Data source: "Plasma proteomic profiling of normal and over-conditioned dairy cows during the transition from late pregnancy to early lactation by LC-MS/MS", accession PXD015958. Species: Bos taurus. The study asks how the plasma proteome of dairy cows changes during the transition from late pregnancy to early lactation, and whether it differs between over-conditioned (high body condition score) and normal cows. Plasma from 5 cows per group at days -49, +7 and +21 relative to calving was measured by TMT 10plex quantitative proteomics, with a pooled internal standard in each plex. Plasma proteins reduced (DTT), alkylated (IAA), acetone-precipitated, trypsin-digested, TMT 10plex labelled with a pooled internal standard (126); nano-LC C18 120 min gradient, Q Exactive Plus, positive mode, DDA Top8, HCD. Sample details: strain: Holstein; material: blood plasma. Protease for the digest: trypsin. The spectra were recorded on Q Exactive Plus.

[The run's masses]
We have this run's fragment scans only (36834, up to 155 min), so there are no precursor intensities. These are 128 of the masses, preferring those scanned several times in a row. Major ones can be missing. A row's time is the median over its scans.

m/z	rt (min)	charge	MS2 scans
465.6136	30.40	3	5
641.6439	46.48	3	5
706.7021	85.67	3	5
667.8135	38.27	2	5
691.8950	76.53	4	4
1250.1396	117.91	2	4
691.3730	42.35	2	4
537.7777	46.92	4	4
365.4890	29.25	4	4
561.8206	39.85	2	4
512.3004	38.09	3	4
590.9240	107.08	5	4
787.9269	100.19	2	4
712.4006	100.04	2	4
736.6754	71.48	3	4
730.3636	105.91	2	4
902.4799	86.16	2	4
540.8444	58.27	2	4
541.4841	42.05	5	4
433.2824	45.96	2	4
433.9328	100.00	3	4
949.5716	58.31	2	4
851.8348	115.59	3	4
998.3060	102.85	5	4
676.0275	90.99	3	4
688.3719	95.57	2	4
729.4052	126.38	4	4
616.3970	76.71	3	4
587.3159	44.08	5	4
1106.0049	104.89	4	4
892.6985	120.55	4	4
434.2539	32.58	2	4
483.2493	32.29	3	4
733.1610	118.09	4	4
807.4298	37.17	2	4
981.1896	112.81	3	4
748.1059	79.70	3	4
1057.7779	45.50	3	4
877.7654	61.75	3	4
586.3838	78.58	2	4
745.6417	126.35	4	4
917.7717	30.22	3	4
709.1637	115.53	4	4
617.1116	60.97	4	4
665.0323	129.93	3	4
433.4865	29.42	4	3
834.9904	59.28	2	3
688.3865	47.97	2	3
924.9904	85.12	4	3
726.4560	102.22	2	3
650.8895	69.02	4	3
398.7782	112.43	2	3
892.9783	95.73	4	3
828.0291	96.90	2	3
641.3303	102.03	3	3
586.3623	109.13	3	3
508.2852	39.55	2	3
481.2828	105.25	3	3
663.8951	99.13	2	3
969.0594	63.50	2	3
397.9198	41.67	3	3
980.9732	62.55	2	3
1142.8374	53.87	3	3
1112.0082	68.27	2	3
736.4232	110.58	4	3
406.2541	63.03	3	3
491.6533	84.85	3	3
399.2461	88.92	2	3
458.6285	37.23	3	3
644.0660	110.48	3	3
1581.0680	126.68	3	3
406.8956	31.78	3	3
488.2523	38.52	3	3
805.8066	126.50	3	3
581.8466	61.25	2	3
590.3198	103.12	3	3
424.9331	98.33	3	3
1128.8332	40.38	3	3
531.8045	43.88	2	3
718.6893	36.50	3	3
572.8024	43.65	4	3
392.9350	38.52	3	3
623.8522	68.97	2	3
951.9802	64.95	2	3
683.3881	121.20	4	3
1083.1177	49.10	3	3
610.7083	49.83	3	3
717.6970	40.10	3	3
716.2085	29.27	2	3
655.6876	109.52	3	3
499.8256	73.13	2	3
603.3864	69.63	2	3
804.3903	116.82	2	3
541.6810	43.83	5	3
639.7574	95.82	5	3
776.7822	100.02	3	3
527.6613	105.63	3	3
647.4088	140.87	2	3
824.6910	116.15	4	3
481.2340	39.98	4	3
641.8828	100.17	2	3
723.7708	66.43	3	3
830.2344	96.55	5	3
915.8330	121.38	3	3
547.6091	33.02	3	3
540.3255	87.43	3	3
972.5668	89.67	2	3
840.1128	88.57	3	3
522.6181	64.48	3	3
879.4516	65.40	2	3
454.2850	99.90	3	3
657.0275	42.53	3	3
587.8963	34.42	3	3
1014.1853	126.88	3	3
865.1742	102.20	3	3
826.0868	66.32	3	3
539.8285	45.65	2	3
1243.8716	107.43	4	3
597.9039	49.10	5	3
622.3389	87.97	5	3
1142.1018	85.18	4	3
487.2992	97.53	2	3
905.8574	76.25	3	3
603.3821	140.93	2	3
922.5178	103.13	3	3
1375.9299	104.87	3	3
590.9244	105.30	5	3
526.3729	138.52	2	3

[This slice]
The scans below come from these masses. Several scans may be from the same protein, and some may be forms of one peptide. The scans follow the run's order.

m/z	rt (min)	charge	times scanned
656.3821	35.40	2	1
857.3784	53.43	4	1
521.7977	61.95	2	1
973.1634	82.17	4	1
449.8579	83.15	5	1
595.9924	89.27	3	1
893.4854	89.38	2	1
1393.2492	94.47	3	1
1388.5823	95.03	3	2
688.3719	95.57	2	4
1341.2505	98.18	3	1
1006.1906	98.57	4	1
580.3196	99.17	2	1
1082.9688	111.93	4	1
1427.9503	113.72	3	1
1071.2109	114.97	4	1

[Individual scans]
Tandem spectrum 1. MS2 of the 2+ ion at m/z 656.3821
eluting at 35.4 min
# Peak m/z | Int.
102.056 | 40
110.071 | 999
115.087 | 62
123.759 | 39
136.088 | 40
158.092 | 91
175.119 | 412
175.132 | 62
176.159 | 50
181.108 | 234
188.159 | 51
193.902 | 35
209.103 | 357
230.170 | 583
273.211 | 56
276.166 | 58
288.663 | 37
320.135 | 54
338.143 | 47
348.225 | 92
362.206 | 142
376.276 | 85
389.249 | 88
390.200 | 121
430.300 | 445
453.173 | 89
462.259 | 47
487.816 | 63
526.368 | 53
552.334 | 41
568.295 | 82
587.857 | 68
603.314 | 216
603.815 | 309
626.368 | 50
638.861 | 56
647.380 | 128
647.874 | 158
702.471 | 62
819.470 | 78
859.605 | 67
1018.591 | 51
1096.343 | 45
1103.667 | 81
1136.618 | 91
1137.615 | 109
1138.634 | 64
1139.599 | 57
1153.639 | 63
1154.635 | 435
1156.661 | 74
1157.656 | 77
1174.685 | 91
Ion assignments: 175.119 y1; 276.166 y2; 389.249 y3; 859.605 y5; 430.300 y5++; 487.816 y6++; 1103.667 y7; 552.334 y7++; 1174.685 y8; 587.857 y8++; 209.103 b2; 338.143 b3; 453.173 b4; 462.259 b6++; 158.092 y1-NH3; 1157.656 y8-NH3; 320.135 b3-H2O; 1018.591 b7-H2O; 181.108 a2; 647.380 prec-H2O++; 647.874 prec-NH3++; 102.056 E immonium; 110.071 H immonium; 230.170 whole tag
Possible identities:
#1 HAEDK(tmt)LITR, probability 99%

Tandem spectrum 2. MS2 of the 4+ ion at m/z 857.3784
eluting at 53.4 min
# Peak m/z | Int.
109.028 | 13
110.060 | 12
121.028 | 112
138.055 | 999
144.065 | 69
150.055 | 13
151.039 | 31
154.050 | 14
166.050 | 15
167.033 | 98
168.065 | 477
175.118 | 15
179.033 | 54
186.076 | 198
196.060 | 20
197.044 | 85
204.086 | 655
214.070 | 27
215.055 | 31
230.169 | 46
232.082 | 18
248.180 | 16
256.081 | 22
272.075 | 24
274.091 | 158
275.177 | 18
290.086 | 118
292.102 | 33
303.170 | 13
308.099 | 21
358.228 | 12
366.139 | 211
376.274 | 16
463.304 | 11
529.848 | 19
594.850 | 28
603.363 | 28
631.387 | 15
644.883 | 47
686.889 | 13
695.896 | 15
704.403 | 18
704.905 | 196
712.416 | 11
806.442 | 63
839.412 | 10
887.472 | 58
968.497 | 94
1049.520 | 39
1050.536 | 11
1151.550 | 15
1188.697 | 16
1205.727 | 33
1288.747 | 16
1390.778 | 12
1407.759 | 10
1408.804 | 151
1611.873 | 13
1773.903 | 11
Ion assignments: 376.274 y1; 463.304 y2; 358.228 b1; 138.055 HexNAc fragment oxonium; 144.065 HexNAc fragment oxonium; 168.065 HexNAc-2H2O oxonium; 186.076 HexNAc-H2O oxonium; 204.086 HexNAc oxonium; 274.091 NeuAc-H2O oxonium; 290.086 NeuGc-H2O oxonium; 292.102 NeuAc oxonium; 308.099 NeuGc oxonium; 366.139 HexHexNAc oxonium; 603.363 Y0++; 704.905 Y1++; 806.442 Y2++; 887.472 Y3++; 968.497 Y4++; 1049.520 Y5++; 1205.727 Y0; 1408.804 Y1; 1611.873 Y2; 1773.903 Y3; 230.169 whole tag
Possible identities:
#1 (tmt)-QN(HexNAc4Hex5NeuAc1NeuGc1)GTLSK(tmt), probability 90%

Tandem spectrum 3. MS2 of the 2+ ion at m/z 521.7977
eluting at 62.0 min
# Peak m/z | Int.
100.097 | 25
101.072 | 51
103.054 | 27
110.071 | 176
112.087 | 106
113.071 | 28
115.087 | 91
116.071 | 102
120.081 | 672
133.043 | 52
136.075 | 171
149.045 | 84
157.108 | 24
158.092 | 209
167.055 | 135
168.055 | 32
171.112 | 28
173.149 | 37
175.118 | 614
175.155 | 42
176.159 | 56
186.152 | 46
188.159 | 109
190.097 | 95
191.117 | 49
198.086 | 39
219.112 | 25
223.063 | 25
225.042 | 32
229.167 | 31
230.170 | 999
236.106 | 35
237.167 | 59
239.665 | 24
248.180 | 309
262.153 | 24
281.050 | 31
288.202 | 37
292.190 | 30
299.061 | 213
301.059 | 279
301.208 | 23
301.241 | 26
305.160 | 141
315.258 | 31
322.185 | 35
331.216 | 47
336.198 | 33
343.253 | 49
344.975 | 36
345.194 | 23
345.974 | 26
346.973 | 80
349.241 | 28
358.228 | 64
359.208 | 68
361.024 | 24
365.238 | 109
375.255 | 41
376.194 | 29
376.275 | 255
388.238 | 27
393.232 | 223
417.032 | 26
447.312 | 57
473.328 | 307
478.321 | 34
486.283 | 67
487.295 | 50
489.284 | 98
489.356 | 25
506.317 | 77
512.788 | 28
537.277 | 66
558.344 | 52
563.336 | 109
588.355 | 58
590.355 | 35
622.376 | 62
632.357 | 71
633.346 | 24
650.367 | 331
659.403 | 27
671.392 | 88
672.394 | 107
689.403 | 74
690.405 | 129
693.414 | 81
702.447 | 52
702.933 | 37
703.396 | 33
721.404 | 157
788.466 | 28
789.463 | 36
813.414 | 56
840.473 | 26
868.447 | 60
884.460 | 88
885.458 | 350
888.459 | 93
Ion assignments: 175.118 y1; 322.185 y2; 537.277 y5; 393.232 b1; 506.317 b2; 563.336 b3; 650.367 b4; 721.404 b5; 157.108 y1-H2O; 158.092 y1-NH3; 305.160 y2-NH3; 376.194 y3-NH3; 632.357 b4-H2O; 703.396 b5-H2O; 365.238 a1; 478.321 a2; 622.376 a4; 693.414 a5; 512.788 prec-H2O++; 112.087 R-NH3 immonium; 120.081 F immonium; 136.075 Y immonium; 230.170 whole tag
Possible identities:
#1 (tmt)-YIGSAFR, probability 98%

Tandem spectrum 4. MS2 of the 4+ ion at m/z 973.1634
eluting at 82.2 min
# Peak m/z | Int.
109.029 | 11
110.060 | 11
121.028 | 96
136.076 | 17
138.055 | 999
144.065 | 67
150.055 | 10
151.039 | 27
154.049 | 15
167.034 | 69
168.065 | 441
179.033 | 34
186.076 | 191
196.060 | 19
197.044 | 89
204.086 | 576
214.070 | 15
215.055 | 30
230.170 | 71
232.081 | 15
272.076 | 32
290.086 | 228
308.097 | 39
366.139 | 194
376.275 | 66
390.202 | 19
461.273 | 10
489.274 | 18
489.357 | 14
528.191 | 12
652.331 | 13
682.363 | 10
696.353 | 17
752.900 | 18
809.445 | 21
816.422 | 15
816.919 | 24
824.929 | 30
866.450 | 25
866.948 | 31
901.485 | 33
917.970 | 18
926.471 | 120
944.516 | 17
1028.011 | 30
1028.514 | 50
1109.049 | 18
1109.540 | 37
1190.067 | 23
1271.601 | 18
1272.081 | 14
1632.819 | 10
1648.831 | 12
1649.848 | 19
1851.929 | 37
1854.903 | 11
Ion assignments: 376.275 y1; 489.357 y2; 390.202 b1; 489.274 b2; 652.331 b3; 866.450 y5-NH3; 461.273 a2; 138.055 HexNAc fragment oxonium; 144.065 HexNAc fragment oxonium; 168.065 HexNAc-2H2O oxonium; 186.076 HexNAc-H2O oxonium; 204.086 HexNAc oxonium; 366.139 HexHexNAc oxonium; 528.191 Hex2HexNAc oxonium; 824.929 Y0++; 926.471 Y1++; 1028.011 Y2++; 1109.049 Y3++; 1190.067 Y4++; 1648.831 Y0; 1851.929 Y1; 136.076 Y immonium; 230.170 whole tag; 1028.514 Y2++ M+1; 1649.848 Y0 M+1
Possible identities:
#1 (tmt)-C(cam)VYNC(cam)SFIK(tmt) plus an N-glycan near 2239 Da; its composition is open, taking the precursor as the M+2 isotope peak, probability 90%

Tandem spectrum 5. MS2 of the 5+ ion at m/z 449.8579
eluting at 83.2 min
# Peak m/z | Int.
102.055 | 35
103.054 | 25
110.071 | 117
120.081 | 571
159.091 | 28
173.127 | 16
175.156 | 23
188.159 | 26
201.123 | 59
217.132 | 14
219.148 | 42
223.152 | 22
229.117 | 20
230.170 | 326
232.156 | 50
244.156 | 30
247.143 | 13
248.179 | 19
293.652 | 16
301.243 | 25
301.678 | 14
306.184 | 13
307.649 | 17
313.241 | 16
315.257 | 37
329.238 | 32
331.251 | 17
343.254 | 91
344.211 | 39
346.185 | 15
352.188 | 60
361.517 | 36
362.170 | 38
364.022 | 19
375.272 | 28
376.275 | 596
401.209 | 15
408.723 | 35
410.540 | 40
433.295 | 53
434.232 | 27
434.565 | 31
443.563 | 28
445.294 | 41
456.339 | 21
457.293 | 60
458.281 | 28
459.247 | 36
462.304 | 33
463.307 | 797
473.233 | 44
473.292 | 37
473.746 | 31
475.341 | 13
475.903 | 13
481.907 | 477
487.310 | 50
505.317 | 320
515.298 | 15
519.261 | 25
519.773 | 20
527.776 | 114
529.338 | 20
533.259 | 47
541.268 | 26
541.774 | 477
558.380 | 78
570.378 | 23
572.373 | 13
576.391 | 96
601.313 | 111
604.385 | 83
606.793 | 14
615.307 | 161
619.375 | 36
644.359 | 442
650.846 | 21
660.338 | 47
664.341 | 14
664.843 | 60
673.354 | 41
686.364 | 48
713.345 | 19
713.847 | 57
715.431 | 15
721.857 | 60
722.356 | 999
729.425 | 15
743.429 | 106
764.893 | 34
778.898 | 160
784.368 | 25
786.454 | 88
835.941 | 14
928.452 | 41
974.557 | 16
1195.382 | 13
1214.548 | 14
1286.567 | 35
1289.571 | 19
Ion assignments: 376.275 y1; 463.307 y2; 232.156 y2++; 576.391 y3; 329.238 b1; 458.281 b2; 660.338 b4; 408.723 b5++; 541.774 b7++; 361.517 b7+++; 615.307 b8++; 410.540 b8+++; 664.843 b9++; 443.563 b9+++; 722.356 b10++; 481.907 b10+++; 778.898 b11++; 445.294 y2-H2O; 223.152 y2-H2O++; 558.380 y3-H2O; 928.452 b6-NH3; 533.259 b7-NH3++; 606.793 b8-NH3++; 713.345 b10-H2O++; 713.847 b10-NH3++; 301.243 a1; 173.127 int. LS-CO; 201.123 int. LS; 219.148 int. FV-CO; 229.117 int. DL; 247.143 int. FV; 362.170 int. FVD; 102.055 E immonium; 110.071 H immonium; 120.081 F immonium; 230.170 whole tag
Possible identities:
#1 (tmt)-VESDREHFVDLLLSK(tmt), probability 99%

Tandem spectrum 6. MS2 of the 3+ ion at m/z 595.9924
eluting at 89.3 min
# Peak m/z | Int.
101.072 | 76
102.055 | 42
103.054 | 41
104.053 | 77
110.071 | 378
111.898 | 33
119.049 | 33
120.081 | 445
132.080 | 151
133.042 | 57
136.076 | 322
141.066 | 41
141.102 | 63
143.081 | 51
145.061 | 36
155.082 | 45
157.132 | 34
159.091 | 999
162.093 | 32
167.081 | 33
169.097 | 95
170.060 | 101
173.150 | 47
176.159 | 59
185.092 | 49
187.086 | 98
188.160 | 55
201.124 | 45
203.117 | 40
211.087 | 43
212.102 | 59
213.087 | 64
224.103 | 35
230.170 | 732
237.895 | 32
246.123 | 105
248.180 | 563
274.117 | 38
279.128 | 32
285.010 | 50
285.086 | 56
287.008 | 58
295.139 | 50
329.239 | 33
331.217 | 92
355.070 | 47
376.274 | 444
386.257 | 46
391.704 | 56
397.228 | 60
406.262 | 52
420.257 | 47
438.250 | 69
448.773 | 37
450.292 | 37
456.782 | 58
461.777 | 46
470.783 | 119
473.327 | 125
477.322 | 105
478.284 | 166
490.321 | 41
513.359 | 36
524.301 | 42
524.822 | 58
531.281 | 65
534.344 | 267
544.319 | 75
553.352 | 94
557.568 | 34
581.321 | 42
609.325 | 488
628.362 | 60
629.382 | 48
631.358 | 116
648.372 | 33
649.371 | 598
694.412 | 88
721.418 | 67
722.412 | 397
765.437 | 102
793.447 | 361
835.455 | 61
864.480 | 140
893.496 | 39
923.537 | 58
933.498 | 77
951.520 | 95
Ion assignments: 376.274 y1; 477.322 y2; 534.344 y3; 649.371 y4; 835.455 y5; 331.217 b1; 478.284 b2; 609.325 b3; 722.412 b4; 793.447 b5; 864.480 b6; 951.520 b7; 631.358 y4-H2O; 933.498 b7-H2O; 450.292 a2; 694.412 a4; 143.081 int. AA; 246.123 int. SW-CO; 274.117 int. SW; 104.053 M immonium; 120.081 F immonium; 159.091 W immonium; 230.170 whole tag
Possible identities:
#1 (tmt)-TFMLAASWN(deam)GTK(tmt), probability 90%

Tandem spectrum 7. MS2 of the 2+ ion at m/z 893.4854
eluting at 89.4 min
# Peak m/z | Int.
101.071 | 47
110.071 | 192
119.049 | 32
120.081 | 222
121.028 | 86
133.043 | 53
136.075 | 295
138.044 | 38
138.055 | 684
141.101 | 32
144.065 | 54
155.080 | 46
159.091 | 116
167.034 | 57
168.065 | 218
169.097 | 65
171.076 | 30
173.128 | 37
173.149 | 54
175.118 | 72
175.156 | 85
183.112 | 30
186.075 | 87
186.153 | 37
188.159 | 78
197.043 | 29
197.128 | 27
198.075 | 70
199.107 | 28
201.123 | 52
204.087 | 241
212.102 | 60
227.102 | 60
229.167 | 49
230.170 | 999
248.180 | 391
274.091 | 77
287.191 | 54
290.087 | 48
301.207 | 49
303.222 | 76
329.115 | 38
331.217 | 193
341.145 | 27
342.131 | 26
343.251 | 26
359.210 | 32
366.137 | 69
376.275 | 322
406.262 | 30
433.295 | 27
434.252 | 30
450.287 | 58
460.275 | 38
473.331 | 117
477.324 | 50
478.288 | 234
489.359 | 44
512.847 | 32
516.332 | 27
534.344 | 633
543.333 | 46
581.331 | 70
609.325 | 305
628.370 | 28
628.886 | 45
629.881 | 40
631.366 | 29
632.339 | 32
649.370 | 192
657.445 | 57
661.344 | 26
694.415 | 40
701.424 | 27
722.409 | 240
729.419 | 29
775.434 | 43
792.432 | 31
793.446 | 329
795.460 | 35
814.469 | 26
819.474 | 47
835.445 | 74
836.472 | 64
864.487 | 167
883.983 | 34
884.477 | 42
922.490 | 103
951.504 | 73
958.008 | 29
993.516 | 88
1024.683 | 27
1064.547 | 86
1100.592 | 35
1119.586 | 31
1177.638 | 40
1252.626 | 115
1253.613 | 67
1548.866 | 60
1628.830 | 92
The same neutral mass as scan 6, at another charge and at about the same time. The peaks in common include scan 6's b5, b6, b7, y1, y2, y3, y4 and y5.
Ion assignments: 376.275 y1; 477.324 y2; 534.344 y3; 649.370 y4; 835.445 y5; 922.490 y6; 993.516 y7; 1064.547 y8; 1177.638 y9; 331.217 b1; 478.288 b2; 609.325 b3; 722.409 b4; 793.446 b5; 864.487 b6; 951.504 b7; 1252.626 b9; 516.332 y3-H2O; 631.366 y4-H2O; 632.339 y4-NH3; 460.275 b2-H2O; 775.434 b5-H2O; 1119.586 b8-H2O; 303.222 a1; 450.287 a2; 581.331 a3; 694.415 a4; 884.477 prec-H2O++; 120.081 F immonium; 159.091 W immonium; 230.170 whole tag
Possible identities:
#1 (tmt)-TFMLAASWN(deam)GTK(tmt), probability 99%

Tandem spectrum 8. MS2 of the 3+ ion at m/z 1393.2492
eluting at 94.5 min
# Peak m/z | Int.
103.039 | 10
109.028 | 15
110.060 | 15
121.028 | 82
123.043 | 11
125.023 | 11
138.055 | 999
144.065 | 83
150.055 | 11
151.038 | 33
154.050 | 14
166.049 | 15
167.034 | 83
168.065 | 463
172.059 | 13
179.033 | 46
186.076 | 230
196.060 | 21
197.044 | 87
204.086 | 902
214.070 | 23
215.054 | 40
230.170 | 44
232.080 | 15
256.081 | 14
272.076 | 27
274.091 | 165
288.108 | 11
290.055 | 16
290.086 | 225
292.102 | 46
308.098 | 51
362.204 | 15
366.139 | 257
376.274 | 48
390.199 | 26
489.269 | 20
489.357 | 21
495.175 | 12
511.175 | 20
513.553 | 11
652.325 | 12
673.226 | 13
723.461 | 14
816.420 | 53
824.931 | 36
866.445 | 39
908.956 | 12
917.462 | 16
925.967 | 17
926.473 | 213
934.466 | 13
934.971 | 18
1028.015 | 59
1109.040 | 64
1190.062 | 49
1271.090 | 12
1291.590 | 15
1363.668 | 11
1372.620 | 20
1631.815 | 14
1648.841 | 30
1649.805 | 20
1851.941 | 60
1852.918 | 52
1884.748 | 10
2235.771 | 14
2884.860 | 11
Ion assignments: 376.274 y1; 489.357 y2; 723.461 y4; 390.199 b1; 489.269 b2; 652.325 b3; 362.204 a1; 138.055 HexNAc fragment oxonium; 144.065 HexNAc fragment oxonium; 168.065 HexNAc-2H2O oxonium; 186.076 HexNAc-H2O oxonium; 204.086 HexNAc oxonium; 274.091 NeuAc-H2O oxonium; 290.086 NeuGc-H2O oxonium; 292.102 NeuAc oxonium; 308.098 NeuGc oxonium; 366.139 HexHexNAc oxonium; 824.931 Y0++; 926.473 Y1++; 1028.015 Y2++; 1109.040 Y3++; 1190.062 Y4++; 1271.090 Y5++; 1648.841 Y0; 1851.941 Y1; 230.170 whole tag
Possible identities:
#1 (tmt)-C(cam)VYN(HexNAc4Hex5NeuAc1NeuGc2)C(cam)SFIK(tmt) with an M+1 precursor, probability 90%

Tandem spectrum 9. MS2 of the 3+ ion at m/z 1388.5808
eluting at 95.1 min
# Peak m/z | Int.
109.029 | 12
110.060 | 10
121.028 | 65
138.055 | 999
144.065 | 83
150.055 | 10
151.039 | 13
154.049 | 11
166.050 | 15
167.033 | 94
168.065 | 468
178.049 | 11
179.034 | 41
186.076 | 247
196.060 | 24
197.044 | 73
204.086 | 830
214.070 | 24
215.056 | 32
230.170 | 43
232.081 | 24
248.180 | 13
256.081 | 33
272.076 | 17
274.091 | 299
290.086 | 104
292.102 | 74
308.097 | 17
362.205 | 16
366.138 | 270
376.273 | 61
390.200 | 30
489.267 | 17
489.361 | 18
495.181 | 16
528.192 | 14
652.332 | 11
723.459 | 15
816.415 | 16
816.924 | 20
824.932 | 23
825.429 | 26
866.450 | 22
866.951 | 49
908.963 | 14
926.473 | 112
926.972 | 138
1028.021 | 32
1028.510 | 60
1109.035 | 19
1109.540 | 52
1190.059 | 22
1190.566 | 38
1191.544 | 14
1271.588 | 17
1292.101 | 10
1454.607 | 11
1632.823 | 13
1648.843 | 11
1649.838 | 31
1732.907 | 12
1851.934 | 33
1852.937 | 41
Ion assignments: 376.273 y1; 489.361 y2; 723.459 y4; 390.200 b1; 489.267 b2; 652.332 b3; 866.450 y5-NH3; 362.205 a1; 138.055 HexNAc fragment oxonium; 144.065 HexNAc fragment oxonium; 168.065 HexNAc-2H2O oxonium; 186.076 HexNAc-H2O oxonium; 204.086 HexNAc oxonium; 366.138 HexHexNAc oxonium; 528.192 Hex2HexNAc oxonium; 824.932 Y0++; 926.473 Y1++; 1028.021 Y2++; 1109.035 Y3++; 1190.059 Y4++; 1648.843 Y0; 1851.934 Y1; 230.170 whole tag; 825.429 Y0++ M+1; 926.972 Y1++ M+1; 1190.566 Y4++ M+1; 1852.937 Y1 M+1
Possible identities:
#1 (tmt)-C(cam)VYNC(cam)SFIK(tmt) with an N-glycan of about 2515 Da, composition not settled, probability 90%

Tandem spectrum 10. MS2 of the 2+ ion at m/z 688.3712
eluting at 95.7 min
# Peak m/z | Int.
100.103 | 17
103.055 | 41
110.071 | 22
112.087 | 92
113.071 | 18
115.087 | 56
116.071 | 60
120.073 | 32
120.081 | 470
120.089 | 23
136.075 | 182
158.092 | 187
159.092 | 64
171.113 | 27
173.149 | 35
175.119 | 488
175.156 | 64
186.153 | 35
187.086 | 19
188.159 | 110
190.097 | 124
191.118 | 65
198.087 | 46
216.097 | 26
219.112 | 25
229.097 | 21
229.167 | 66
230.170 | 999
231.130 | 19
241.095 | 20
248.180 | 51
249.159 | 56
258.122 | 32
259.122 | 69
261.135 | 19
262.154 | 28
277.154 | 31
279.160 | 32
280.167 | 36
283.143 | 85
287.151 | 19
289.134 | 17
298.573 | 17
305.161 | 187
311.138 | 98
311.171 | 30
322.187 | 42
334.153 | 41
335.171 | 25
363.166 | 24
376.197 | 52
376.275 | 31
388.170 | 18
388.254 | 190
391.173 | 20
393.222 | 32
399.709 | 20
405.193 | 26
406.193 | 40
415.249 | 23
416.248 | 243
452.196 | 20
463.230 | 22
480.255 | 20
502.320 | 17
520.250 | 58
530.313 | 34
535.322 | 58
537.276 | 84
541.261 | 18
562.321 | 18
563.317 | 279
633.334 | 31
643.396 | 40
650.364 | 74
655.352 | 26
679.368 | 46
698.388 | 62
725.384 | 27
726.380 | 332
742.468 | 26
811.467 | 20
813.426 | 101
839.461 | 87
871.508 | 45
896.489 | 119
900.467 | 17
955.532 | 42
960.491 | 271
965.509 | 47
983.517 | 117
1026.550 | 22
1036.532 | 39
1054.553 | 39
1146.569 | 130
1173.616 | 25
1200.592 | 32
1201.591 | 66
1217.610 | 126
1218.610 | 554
Against scan 3, the neutral mass is about 333.15 Da heavier. Shared peaks include scan 3's y1, y2 and y5. Shifted by that mass: scan 3's b1 to 726.380 (b3 here), b2 to 839.461 (b4 here), b3 to 896.489 (b5 here), b4 to 983.517 (b6 here), b5 to 1054.553 (b7 here).
Ion assignments: 175.119 y1; 322.187 y2; 393.222 y3; 480.255 y4; 537.276 y5; 650.364 y6; 813.426 y7; 960.491 y8; 416.248 b1; 563.317 b2; 726.380 b3; 839.461 b4; 896.489 b5; 983.517 b6; 1054.553 b7; 158.092 y1-NH3; 305.161 y2-NH3; 376.197 y3-NH3; 463.230 y4-NH3; 520.250 y5-NH3; 633.334 y6-NH3; 965.509 b6-H2O; 388.254 a1; 535.322 a2; 698.388 a3; 811.467 a4; 679.368 prec-H2O++; 171.113 int. IG; 191.118 int. AF-CO; 198.087 int. GSA-H2O; 216.097 int. GSA; 219.112 int. AF; 249.159 int. YI-CO; 277.154 int. YI; 283.143 int. FY-CO; 311.138 int. FY; 363.166 int. GSAF; 112.087 R-NH3 immonium; 120.081 F immonium; 136.075 Y immonium; 159.092 W immonium; 230.170 whole tag
Possible identities:
#1 (tmt)-WFYIGSAFR, probability 99%

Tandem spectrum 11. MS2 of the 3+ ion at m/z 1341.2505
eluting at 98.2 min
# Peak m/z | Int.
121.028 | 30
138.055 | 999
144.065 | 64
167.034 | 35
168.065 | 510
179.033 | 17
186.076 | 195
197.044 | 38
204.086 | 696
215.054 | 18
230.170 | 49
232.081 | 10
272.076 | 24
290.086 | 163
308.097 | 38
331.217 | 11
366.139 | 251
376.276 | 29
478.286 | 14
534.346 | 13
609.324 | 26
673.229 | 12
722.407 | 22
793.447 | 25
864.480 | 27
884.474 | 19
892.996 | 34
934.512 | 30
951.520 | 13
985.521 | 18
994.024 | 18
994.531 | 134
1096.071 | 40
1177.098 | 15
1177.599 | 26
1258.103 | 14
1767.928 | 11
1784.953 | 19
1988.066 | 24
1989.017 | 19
Ion assignments: 376.276 y1; 534.346 y3; 331.217 b1; 478.286 b2; 609.324 b3; 722.407 b4; 793.447 b5; 864.480 b6; 951.520 b7; 138.055 HexNAc fragment oxonium; 144.065 HexNAc fragment oxonium; 168.065 HexNAc-2H2O oxonium; 186.076 HexNAc-H2O oxonium; 204.086 HexNAc oxonium; 290.086 NeuGc-H2O oxonium; 308.097 NeuGc oxonium; 366.139 HexHexNAc oxonium; 892.996 Y0++; 994.531 Y1++; 1096.071 Y2++; 1177.098 Y3++; 1258.103 Y4++; 1784.953 Y0; 1988.066 Y1; 230.170 whole tag; 1177.599 Y3++ M+1
Possible identities:
#1 (tmt)-TFMLAASWN(HexNAc4Hex5NeuGc2)GTK(tmt), probability 90%

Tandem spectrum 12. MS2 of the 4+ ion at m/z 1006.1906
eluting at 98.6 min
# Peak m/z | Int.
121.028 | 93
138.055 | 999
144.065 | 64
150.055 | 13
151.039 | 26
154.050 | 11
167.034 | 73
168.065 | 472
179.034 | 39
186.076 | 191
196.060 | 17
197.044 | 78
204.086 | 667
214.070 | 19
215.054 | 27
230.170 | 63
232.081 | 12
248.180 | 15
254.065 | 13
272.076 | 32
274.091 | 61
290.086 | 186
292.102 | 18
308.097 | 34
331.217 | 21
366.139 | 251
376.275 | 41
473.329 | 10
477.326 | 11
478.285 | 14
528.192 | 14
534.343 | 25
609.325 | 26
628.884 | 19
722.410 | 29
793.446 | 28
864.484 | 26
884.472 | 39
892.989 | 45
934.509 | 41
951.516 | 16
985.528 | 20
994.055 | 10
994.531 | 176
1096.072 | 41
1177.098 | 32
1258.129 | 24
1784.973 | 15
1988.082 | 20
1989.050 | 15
Ion assignments: 376.275 y1; 477.326 y2; 534.343 y3; 331.217 b1; 478.285 b2; 609.325 b3; 722.410 b4; 793.446 b5; 864.484 b6; 951.516 b7; 138.055 HexNAc fragment oxonium; 144.065 HexNAc fragment oxonium; 168.065 HexNAc-2H2O oxonium; 186.076 HexNAc-H2O oxonium; 204.086 HexNAc oxonium; 290.086 NeuGc-H2O oxonium; 308.097 NeuGc oxonium; 366.139 HexHexNAc oxonium; 528.192 Hex2HexNAc oxonium; 892.989 Y0++; 994.531 Y1++; 1096.072 Y2++; 1177.098 Y3++; 1258.129 Y4++; 1784.973 Y0; 230.170 whole tag
Possible identities:
#1 (tmt)-TFMLAASWNGTK(tmt), glycosylated (about 2237 Da of glycan, composition uncertain), probability 90%

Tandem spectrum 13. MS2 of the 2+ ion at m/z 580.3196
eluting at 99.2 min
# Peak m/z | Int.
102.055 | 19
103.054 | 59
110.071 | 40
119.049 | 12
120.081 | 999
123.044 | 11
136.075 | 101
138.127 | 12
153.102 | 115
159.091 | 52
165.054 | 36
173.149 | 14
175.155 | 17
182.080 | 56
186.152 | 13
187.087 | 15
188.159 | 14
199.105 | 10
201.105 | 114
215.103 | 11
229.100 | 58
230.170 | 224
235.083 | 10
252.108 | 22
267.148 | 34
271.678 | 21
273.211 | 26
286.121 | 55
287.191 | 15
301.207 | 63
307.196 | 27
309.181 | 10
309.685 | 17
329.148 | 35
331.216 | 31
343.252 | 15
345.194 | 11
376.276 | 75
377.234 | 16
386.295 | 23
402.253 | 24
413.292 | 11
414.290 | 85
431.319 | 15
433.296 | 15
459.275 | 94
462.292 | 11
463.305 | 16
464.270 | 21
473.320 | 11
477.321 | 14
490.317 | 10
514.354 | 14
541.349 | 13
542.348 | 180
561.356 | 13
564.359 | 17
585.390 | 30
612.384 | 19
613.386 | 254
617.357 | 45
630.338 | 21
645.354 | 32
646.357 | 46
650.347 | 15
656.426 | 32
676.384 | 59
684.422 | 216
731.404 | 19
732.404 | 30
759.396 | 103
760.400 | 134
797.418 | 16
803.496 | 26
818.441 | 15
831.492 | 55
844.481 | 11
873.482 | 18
Ion assignments: 182.080 y1; 329.148 y2; 301.207 b1; 414.290 b2; 542.348 b3; 613.386 b4; 684.422 b5; 831.492 b6; 273.211 a1; 386.295 a2; 514.354 a3; 585.390 a4; 656.426 a5; 803.496 a6; 120.081 F immonium; 136.075 Y immonium; 230.170 whole tag
Possible identities:
#1 (tmt)-AIQAAFFY, probability 99%

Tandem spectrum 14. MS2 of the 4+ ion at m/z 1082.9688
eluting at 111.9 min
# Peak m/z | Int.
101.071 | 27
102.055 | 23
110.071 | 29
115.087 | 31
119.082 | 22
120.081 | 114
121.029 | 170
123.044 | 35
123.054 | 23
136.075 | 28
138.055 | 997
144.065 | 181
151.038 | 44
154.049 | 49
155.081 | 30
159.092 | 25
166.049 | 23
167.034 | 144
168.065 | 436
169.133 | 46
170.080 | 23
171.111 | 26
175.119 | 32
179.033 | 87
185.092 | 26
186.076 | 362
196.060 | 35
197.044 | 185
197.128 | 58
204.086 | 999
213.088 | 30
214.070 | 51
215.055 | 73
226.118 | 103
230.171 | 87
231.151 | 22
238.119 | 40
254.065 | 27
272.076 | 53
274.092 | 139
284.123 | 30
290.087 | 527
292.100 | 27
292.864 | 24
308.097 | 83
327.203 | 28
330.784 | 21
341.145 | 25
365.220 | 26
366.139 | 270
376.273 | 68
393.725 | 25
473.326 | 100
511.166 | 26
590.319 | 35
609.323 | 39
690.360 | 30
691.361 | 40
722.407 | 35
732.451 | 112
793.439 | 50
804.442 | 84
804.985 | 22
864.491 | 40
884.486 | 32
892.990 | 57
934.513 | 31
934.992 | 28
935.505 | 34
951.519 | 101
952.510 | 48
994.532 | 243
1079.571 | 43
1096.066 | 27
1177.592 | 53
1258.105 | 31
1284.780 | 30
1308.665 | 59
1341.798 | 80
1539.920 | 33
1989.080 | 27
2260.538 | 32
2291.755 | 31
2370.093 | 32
Ion assignments: 376.273 y1; 609.323 b3; 722.407 b4; 793.439 b5; 864.491 b6; 951.519 b7; 1308.665 b10; 138.055 HexNAc fragment oxonium; 144.065 HexNAc fragment oxonium; 168.065 HexNAc-2H2O oxonium; 186.076 HexNAc-H2O oxonium; 204.086 HexNAc oxonium; 290.087 NeuGc-H2O oxonium; 308.097 NeuGc oxonium; 366.139 HexHexNAc oxonium; 892.990 Y0++; 994.532 Y1++; 1096.066 Y2++; 1258.105 Y4++; 120.081 F immonium; 159.092 W immonium; 230.171 whole tag
Possible identities:
#1 (tmt)-TFMLAASWNGTK(tmt), glycosylated (about 2544 Da of glycan, composition uncertain), probability 90%

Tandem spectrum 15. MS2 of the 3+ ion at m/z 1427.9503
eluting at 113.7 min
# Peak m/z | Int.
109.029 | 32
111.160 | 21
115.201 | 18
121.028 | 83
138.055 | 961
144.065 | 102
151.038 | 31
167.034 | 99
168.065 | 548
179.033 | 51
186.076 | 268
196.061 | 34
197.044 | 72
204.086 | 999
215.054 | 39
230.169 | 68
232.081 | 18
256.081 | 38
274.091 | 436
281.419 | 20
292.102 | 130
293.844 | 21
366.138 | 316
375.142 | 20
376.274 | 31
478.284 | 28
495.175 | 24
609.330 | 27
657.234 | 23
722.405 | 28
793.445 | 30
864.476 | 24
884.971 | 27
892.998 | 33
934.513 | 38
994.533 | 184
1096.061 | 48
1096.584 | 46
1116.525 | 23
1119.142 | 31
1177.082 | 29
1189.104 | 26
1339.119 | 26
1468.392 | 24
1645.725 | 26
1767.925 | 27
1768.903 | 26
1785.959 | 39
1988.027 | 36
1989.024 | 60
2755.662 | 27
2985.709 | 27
Ion assignments: 376.274 y1; 478.284 b2; 609.330 b3; 722.405 b4; 793.445 b5; 864.476 b6; 138.055 HexNAc fragment oxonium; 144.065 HexNAc fragment oxonium; 168.065 HexNAc-2H2O oxonium; 186.076 HexNAc-H2O oxonium; 204.086 HexNAc oxonium; 274.091 NeuAc-H2O oxonium; 292.102 NeuAc oxonium; 366.138 HexHexNAc oxonium; 657.234 HexHexNAcNeuAc oxonium; 892.998 Y0++; 994.533 Y1++; 1096.061 Y2++; 1177.082 Y3++; 1988.027 Y1; 230.169 whole tag; 1989.024 Y1 M+1
Possible identities:
#1 (tmt)-TFMLAASWN(HexNAc4Hex5NeuAc3)GTK(tmt) with an M+1 precursor, probability 90%

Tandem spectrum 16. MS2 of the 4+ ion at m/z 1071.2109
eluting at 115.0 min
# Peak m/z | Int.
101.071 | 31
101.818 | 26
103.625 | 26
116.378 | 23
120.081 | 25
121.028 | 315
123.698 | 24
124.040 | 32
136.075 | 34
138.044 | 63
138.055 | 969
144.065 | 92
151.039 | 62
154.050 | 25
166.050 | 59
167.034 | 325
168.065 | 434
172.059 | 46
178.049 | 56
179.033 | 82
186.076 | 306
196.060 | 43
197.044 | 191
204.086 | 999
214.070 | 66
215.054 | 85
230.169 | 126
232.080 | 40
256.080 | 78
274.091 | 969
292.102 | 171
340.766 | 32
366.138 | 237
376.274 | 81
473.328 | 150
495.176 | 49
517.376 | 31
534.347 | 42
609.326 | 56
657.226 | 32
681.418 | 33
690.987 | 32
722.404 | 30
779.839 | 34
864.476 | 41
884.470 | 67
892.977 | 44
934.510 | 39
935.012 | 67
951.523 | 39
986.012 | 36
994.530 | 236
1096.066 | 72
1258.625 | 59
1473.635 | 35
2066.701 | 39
Ion assignments: 376.274 y1; 534.347 y3; 609.326 b3; 722.404 b4; 864.476 b6; 951.523 b7; 138.055 HexNAc fragment oxonium; 144.065 HexNAc fragment oxonium; 168.065 HexNAc-2H2O oxonium; 186.076 HexNAc-H2O oxonium; 204.086 HexNAc oxonium; 274.091 NeuAc-H2O oxonium; 292.102 NeuAc oxonium; 366.138 HexHexNAc oxonium; 657.226 HexHexNAcNeuAc oxonium; 892.977 Y0++; 994.530 Y1++; 1096.066 Y2++; 120.081 F immonium; 230.169 whole tag
Possible identities:
#1 (tmt)-TFMLAASWN(HexNAc4Hex5NeuAc3)GTK(tmt) with an M+1 precursor, probability 90%

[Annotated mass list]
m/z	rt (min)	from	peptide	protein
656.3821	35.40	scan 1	HAEDK(tmt)LITR	ORM1
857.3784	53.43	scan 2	(tmt)-QN(HexNAc4Hex5NeuAc1NeuGc1)GTLSK(tmt)	ORM1
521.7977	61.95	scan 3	(tmt)-YIGSAFR	ORM1
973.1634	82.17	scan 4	(tmt)-C(cam)VYNC(cam)SFIK(tmt) with an N-glycan of about 2239 Da, composition not settled, taking the precursor as the M+2 isotope peak	ORM1
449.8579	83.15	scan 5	(tmt)-VESDREHFVDLLLSK(tmt)	ORM1
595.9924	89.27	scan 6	(tmt)-TFMLAASWN(deam)GTK(tmt)	ORM1
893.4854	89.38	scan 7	(tmt)-TFMLAASWN(deam)GTK(tmt)	ORM1
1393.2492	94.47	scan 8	(tmt)-C(cam)VYN(HexNAc4Hex5NeuAc1NeuGc2)C(cam)SFIK(tmt) with an M+1 precursor	ORM1
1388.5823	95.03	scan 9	(tmt)-C(cam)VYNC(cam)SFIK(tmt), glycosylated (about 2515 Da of glycan, composition uncertain)	ORM1
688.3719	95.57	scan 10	(tmt)-WFYIGSAFR	ORM1
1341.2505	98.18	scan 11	(tmt)-TFMLAASWN(HexNAc4Hex5NeuGc2)GTK(tmt)	ORM1
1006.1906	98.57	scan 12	(tmt)-TFMLAASWNGTK(tmt) plus an N-glycan near 2237 Da; its composition is open	ORM1
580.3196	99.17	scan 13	(tmt)-AIQAAFFY	ORM1
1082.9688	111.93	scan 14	(tmt)-TFMLAASWNGTK(tmt) with an N-glycan of about 2544 Da, composition not settled	ORM1
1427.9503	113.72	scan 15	(tmt)-TFMLAASWN(HexNAc4Hex5NeuAc3)GTK(tmt) with an M+1 precursor	ORM1
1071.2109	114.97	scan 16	(tmt)-TFMLAASWN(HexNAc4Hex5NeuAc3)GTK(tmt) with an M+1 precursor	ORM1

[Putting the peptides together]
- Scans 1, 2, 3, 4, 5, 6, 7, 8, 9, 10, 11, 12, 13, 14, 15 and 16: 8 peptides of Alpha-1-acid glycoprotein (ORM1, Q3SZR3). These scans cover residues 44-52, 62-69, 74-82, 91-99, 103-124 and 128-139 of its 202 residues.